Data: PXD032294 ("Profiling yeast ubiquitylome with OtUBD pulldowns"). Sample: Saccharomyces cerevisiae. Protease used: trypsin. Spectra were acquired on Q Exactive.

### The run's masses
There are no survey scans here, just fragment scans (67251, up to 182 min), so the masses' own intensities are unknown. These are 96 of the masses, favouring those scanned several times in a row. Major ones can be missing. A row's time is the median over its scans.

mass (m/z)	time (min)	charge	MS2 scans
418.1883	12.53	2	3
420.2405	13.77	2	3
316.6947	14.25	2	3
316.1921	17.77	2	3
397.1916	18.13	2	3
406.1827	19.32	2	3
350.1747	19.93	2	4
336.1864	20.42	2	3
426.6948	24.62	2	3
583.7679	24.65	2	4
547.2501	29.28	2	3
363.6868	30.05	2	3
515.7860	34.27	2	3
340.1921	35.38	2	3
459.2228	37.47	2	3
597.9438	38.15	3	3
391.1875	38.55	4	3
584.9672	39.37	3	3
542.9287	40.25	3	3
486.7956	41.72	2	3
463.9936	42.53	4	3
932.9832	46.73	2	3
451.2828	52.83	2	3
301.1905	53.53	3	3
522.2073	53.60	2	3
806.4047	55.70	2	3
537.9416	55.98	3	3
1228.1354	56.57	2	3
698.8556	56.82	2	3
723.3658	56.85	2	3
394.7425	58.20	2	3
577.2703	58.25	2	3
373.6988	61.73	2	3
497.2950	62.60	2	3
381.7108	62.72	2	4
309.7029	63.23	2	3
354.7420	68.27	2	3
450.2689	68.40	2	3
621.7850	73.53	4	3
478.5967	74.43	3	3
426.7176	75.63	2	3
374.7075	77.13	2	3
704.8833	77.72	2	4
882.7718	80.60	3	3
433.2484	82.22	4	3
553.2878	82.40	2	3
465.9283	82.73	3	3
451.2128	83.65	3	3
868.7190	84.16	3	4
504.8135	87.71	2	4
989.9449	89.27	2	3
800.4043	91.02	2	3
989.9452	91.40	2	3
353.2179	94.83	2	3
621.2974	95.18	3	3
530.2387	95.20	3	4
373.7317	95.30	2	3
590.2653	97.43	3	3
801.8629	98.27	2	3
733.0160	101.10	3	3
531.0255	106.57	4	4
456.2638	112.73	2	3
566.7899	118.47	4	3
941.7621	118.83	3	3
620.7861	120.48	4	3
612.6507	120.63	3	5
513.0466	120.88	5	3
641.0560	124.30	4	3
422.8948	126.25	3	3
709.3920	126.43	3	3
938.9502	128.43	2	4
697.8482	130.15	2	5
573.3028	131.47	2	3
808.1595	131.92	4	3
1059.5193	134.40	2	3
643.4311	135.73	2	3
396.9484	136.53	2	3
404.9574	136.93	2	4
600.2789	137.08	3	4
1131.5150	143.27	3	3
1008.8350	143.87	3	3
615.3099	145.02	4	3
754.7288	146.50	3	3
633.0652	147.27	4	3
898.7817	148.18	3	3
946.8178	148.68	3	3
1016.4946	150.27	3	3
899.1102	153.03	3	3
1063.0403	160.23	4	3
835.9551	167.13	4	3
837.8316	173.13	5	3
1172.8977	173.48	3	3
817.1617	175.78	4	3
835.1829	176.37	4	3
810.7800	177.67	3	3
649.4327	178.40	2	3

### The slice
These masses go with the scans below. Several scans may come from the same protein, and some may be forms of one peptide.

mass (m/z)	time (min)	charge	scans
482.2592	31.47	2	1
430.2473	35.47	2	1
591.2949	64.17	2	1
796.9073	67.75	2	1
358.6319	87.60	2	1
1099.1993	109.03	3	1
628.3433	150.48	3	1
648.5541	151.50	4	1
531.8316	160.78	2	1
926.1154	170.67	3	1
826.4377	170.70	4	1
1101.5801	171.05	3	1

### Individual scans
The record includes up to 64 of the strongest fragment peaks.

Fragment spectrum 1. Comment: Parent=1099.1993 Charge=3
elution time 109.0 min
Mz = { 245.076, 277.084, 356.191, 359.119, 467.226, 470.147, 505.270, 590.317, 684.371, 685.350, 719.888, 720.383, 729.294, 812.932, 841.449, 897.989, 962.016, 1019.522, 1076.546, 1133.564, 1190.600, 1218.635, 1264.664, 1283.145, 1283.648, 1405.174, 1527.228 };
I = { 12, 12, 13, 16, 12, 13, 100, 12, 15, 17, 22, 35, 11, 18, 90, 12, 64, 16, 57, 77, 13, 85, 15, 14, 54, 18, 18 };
Matches: {"GLAGGEDEEGLNNDQIGSVATSGIPARPAGGMPR picked at isotope +2": 0.90}
Marked peaks: 245.08: int ED | 356.19: b5 | 359.12: int GGED | 467.23: b6-H2O | 505.27: y10 2+ | 590.32: y12 2+ | 684.37: y14 2+ | 685.35: y7 | 719.89: y15 2+ | 729.29: b8 | 812.93: y17 2+ | 841.45: y8 | 897.99: y19 2+ | 962.02: y20 2+ | 1019.52: y21 2+ | 1076.55: y22 2+ | 1133.56: y23 2+ | 1218.64: y25 2+ | 1283.15: y26 2+ | 1283.65: y26 2+ isotope | 1405.17: y28 2+

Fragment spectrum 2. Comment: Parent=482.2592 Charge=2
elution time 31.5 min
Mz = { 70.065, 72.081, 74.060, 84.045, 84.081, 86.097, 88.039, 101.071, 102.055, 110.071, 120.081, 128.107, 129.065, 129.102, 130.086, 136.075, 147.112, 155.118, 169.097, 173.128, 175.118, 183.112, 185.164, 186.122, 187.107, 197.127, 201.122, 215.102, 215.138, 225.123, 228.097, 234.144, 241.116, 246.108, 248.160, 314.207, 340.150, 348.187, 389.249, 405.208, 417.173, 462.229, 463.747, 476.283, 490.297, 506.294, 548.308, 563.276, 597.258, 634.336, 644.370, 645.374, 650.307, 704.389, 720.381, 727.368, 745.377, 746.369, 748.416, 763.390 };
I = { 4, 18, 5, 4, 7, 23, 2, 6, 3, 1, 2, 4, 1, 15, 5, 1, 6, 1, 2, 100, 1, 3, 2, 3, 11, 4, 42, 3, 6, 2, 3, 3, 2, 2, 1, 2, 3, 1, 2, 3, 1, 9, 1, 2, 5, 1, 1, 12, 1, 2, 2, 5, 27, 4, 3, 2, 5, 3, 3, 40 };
Matches: {"TVLSTGGNSK": 0.99}
Marked peaks: 72.08: immonium V | 74.06: a1 | 84.08: immonium K-NH3 | 86.10: immonium L/I | 129.10: y1-H2O | 130.09: y1-NH3 | 147.11: y1 | 173.13: a2 | 183.11: b2-H2O | 201.12: b2 | 228.10: int STG-H2O | 234.14: y2 | 246.11: int STG | 314.21: b3 | 348.19: y3 | 405.21: y4 | 462.23: y5 | 563.28: y6 | 650.31: y7 | 745.38: y8-H2O | 746.37: y8-NH3 | 763.39: y8

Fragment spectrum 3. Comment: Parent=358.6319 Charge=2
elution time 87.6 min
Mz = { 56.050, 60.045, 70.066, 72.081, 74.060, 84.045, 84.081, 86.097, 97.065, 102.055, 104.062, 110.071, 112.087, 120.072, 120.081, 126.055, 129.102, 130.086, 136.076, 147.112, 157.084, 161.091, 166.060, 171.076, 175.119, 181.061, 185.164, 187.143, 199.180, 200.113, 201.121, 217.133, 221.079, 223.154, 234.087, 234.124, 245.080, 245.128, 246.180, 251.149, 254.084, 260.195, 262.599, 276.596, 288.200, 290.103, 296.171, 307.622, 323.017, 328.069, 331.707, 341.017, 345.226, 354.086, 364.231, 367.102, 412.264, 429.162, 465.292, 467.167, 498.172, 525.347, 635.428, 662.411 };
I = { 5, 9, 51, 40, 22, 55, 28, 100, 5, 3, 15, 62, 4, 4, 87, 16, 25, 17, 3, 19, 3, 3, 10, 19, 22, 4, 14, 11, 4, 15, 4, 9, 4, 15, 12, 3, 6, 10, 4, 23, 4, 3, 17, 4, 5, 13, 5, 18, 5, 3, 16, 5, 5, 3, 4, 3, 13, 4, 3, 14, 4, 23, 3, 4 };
Matches: no reliable match

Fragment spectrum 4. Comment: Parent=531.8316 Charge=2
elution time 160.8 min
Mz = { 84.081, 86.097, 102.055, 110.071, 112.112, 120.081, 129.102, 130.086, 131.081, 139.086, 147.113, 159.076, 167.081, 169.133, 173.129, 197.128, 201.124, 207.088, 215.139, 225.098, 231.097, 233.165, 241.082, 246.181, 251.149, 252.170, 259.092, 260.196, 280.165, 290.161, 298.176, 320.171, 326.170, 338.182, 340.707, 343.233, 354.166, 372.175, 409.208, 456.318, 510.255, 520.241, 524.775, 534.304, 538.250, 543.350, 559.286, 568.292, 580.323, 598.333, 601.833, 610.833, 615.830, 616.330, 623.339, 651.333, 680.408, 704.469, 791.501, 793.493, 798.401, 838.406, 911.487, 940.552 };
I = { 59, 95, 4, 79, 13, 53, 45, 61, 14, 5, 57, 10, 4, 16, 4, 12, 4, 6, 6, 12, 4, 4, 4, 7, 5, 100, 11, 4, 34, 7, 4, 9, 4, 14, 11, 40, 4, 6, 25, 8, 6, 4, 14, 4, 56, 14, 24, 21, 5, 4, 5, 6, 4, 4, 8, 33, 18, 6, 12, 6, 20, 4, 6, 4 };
Matches: {"SALSFLALLK": 0.99}
Marked peaks: 84.08: immonium K-NH3 | 86.10: immonium L/I | 120.08: immonium F | 129.10: y1-H2O | 130.09: y1-NH3 | 131.08: a2 | 147.11: y1 | 159.08: b2 | 260.20: y2 | 704.47: y6 | 791.50: y7

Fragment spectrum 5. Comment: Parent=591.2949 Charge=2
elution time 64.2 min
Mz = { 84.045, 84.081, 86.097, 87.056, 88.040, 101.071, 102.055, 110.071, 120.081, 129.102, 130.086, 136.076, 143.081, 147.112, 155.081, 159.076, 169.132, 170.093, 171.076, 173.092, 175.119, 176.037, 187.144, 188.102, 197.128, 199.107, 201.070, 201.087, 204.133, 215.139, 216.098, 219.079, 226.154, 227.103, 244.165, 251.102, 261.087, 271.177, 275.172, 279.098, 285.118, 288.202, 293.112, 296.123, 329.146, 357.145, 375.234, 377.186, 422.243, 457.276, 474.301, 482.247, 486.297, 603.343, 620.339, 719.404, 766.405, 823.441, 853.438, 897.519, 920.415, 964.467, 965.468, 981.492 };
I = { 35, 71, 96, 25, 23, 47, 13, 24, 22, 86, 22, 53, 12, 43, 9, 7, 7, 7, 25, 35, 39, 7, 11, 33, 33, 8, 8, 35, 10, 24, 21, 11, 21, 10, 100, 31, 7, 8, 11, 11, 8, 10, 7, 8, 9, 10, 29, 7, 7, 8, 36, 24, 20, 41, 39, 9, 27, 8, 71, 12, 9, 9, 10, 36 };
Matches: {"AEQSYEVSIR": 0.99}
Marked peaks: 84.05: immonium E-H2O | 86.10: immonium L/I | 101.07: immonium Q | 102.06: immonium E | 136.08: immonium Y | 173.09: a2 | 175.12: y1 | 201.09: b2 | 271.18: y2-NH3 | 288.20: y2 | 329.15: b3 | 375.23: y3 | 457.28: y4-NH3 | 474.30: y4 | 482.25: y8-H2O 2+ | 603.34: y5 | 766.41: y6 | 853.44: y7 | 964.47: y8-NH3 | 965.47: y8-NH3 isotope | 981.49: y8

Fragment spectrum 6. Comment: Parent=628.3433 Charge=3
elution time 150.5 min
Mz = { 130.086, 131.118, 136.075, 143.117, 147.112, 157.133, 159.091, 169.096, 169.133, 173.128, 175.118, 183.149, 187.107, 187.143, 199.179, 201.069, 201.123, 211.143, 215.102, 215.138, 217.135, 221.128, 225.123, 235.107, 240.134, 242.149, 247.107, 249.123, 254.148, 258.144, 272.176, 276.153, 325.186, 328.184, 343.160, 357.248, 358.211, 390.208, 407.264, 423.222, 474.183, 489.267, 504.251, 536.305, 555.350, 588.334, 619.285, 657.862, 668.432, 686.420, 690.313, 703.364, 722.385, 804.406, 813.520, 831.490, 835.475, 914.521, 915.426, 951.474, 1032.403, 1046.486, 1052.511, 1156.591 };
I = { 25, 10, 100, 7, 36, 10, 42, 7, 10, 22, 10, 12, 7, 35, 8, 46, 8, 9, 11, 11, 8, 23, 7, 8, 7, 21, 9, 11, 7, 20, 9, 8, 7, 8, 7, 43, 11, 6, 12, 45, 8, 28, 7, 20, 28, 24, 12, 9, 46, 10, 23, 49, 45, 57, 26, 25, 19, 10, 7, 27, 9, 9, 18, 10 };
Matches: {"KVVDLLYTFTDVENVK": 0.99}
Marked peaks: 130.09: y1-NH3 | 136.08: immonium Y | 147.11: y1 | 211.14: b2-NH3 | 328.18: int VDL | 343.16: int VEN | 489.27: y4 | 555.35: b5 | 588.33: y5 | 668.43: b6 | 703.36: y6 | 804.41: y7 | 831.49: b7 | 914.52: b8-H2O | 951.47: y8 | 1052.51: y9

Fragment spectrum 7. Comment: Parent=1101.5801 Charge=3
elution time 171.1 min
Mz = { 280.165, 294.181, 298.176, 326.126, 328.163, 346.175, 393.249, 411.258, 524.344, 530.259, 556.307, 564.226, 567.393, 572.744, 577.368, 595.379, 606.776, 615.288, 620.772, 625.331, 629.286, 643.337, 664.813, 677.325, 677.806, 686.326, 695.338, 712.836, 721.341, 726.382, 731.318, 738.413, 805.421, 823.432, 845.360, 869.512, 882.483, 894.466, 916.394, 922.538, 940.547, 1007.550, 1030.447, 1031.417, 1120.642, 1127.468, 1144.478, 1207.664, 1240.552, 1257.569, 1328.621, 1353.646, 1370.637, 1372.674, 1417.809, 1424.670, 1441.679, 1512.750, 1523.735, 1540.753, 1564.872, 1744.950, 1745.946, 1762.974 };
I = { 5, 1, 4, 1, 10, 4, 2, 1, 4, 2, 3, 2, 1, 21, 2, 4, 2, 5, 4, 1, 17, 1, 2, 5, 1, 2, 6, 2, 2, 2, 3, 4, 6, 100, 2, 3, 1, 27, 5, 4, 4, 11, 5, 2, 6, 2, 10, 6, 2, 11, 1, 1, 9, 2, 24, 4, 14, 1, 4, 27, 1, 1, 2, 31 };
Matches: {"IMGHYENANNLLAVPTFPLSLLAPPTSFFK": 0.99}
Marked peaks: 280.17: int VPT-H2O | 294.18: y2 | 298.18: int VPT | 326.13: int MGH | 328.16: int PTF-H2O | 346.18: int PTF | 411.26: int PLSL | 524.34: int PLSLL | 530.26: int PPTSF | 564.23: b10-NH3 2+ | 572.74: b10 2+ | 595.38: int PLSLLA | 620.77: b11-NH3 2+ | 629.29: b11 2+ | 677.33: b12-NH3 2+ | 712.84: b13-NH3 2+ | 721.34: b13 2+ | 726.38: y6 | 731.32: b6 | 805.42: y7-H2O | 823.43: y7 | 845.36: b7 | 894.47: y8 | 916.39: b8 | 1007.55: y9 | 1030.45: b9 | 1120.64: y10 | 1127.47: b10-NH3 | 1144.48: b10 | 1207.66: y11 | 1240.55: b11-NH3 | 1257.57: b11 | 1370.64: b12 | 1417.81: y13 | 1424.67: b13-NH3 | 1441.68: b13 | 1512.75: a14 | 1523.74: b14-NH3 | 1540.75: b14 | 1564.87: y14 | 1744.95: y16-H2O | 1745.95: y16-NH3 | 1762.97: y16

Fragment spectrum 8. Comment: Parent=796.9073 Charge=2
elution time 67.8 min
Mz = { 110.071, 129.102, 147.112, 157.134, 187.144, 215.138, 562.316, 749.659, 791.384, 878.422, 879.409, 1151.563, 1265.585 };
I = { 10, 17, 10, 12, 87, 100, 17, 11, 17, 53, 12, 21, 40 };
Matches: {"TLINSSVSNN[Deamidated]NSTIK": 0.70, "TLINSSVSN[Deamidated]NNSTIK": 0.20}
Marked peaks for the first candidate: 129.10: y1-H2O | 147.11: y1 | 187.14: a2 | 215.14: b2 | 562.32: y5 | 791.38: y7 | 878.42: y8 | 1151.56: y11 | 1265.59: y12

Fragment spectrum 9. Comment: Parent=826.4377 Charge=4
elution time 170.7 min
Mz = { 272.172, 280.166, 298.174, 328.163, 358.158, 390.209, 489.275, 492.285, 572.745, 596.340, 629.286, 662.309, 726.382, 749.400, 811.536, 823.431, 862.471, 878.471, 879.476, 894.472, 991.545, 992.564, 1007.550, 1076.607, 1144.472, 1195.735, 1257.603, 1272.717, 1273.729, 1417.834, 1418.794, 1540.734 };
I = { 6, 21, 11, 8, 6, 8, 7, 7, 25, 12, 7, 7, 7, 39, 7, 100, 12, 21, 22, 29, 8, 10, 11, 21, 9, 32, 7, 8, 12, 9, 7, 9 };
Same neutral mass as scan 7, at another charge and at about the same time. The peaks in common include that scan's b10, b10 2+, b11 2+, b14, y6, y7, y8 and y9.
Matches: {"IMGHYENANNLLAVPTFPLSLLAPPTSFFK": 0.90}
Marked peaks: 280.17: int VPT-H2O | 298.17: int VPT | 572.75: b10 2+ | 629.29: b11 2+ | 726.38: y6 | 823.43: y7 | 894.47: y8 | 1007.55: y9 | 1144.47: b10 | 1540.73: b14

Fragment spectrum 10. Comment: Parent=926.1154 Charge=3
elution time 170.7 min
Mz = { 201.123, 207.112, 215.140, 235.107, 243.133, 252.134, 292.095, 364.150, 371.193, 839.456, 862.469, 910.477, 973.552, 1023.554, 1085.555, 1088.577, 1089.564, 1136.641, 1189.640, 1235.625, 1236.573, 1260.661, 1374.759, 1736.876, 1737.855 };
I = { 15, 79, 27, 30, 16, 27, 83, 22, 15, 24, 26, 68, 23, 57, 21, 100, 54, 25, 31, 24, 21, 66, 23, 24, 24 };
Matches: {"SGM[Oxidation]LEQC[Methylthio]LIDTFLATDVELLKDEK picked at isotope +3": 0.75, "SGM[Oxidation]LEQ[Deamidated]C[Methylthio]LIDTFLATDVELLKDEK picked at isotope +2": 0.15}
Marked peaks for the first candidate: 292.10: b3 | 364.15: int DTF | 371.19: int LEQ | 973.55: y8 | 1088.58: y9 | 1260.66: y11 | 1736.88: y15

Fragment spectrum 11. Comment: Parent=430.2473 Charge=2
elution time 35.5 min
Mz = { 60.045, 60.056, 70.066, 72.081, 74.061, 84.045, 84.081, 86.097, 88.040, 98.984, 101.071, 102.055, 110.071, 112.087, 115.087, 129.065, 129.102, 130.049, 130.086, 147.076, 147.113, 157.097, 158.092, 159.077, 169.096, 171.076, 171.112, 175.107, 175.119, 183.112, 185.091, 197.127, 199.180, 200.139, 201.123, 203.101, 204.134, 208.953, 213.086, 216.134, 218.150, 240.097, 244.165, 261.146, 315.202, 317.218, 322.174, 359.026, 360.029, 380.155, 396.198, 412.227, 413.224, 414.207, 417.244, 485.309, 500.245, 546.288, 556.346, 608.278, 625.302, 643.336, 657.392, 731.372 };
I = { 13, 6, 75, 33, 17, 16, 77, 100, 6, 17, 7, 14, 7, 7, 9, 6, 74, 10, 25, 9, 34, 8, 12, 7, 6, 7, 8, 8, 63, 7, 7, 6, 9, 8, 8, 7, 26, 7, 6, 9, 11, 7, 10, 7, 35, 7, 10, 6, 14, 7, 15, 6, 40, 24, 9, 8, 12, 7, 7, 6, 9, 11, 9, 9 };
Matches: {"TTTAGPLAK": 0.98}
Marked peaks: 70.07: immonium P | 74.06: a1 | 84.08: immonium K-NH3 | 86.10: immonium L/I | 129.10: y1-H2O | 130.09: y1-NH3 | 147.11: y1 | 175.11: a2 | 185.09: b2-H2O | 200.14: y2-H2O | 201.12: y2-NH3 | 203.10: b2 | 218.15: y2 | 485.31: y5 | 556.35: y6 | 657.39: y7

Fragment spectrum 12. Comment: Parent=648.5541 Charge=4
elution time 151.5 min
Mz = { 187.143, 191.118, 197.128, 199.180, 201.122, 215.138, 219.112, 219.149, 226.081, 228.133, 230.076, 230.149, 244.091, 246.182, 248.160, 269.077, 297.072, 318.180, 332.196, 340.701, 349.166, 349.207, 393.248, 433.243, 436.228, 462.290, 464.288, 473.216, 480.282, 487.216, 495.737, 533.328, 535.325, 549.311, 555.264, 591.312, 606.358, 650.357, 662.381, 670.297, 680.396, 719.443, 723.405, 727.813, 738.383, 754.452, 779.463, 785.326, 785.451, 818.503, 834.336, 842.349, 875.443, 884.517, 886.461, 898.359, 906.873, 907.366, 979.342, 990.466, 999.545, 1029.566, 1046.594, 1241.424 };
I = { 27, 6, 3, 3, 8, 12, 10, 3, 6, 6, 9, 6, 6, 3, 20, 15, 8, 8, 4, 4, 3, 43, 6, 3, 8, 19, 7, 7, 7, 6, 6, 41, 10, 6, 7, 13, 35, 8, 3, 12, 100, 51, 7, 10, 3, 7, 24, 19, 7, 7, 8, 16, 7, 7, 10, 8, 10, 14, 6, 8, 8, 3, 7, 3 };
Matches: {"KSIFDFHDFSDDDNEVFAITTK": 0.99}
Marked peaks: 187.14: int IT-CO | 191.12: int FA-CO | 197.13: int IT-H2O | 201.12: int SI | 215.14: int IT | 219.11: int FA | 226.08: int NE-H2O | 230.08: int DN | 230.15: y2-H2O | 244.09: int NE | 248.16: y2 | 318.18: int VFA | 332.20: int FAI | 340.70: y6 2+ | 349.21: y3 | 433.24: int FAIT | 462.29: y4 | 495.74: b8 2+ | 533.33: y5 | 591.31: b5 | 662.38: y6-H2O | 670.30: b11 2+ | 680.40: y6 | 727.81: b12 2+ | 738.38: b6 | 779.46: y7 | 785.33: b13 2+ | 842.35: b14 2+ | 875.44: b7 | 898.36: b15-NH3 2+ | 906.87: b15 2+ | 990.47: b8

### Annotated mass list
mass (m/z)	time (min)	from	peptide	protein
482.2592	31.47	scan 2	TVLSTGGNSK	PTC3
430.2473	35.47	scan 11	TTTAGPLAK	APL3
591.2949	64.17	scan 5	AEQSYEVSIR	APL3
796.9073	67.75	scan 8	TLINSSVSNN[Deamidated]NSTIK (site uncertain)	APL3
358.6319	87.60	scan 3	not assigned	-
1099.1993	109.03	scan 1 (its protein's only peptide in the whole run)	GLAGGEDEEGLNNDQIGSVATSGIPARPAGGMPR picked at isotope +2	NHA1 (rests on one peptide)
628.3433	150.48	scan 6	KVVDLLYTFTDVENVK	APL3
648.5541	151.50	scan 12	KSIFDFHDFSDDDNEVFAITTK	PTC3
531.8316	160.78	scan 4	SALSFLALLK	APL3
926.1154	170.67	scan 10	SGM[Oxidation]LEQC[Methylthio]LIDTFLATDVELLKDEK picked at isotope +3 (uncertain)	PTC3
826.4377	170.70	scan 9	IMGHYENANNLLAVPTFPLSLLAPPTSFFK	SSH1
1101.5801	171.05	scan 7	IMGHYENANNLLAVPTFPLSLLAPPTSFFK	SSH1

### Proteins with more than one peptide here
- Scans 2, 10 and 12: 3 peptides of Protein phosphatase 2C homolog 3 (PTC3, P34221). These scans cover residues 89-112, 144-153 and 323-344 of its 468 residues.
- Scans 4, 5, 6, 8 and 11: 5 peptides of AP-2 complex subunit alpha (APL3, P38065). These scans cover residues 6-20, 196-205, 444-459, 846-855 and 1005-1013 of its 1025 residues.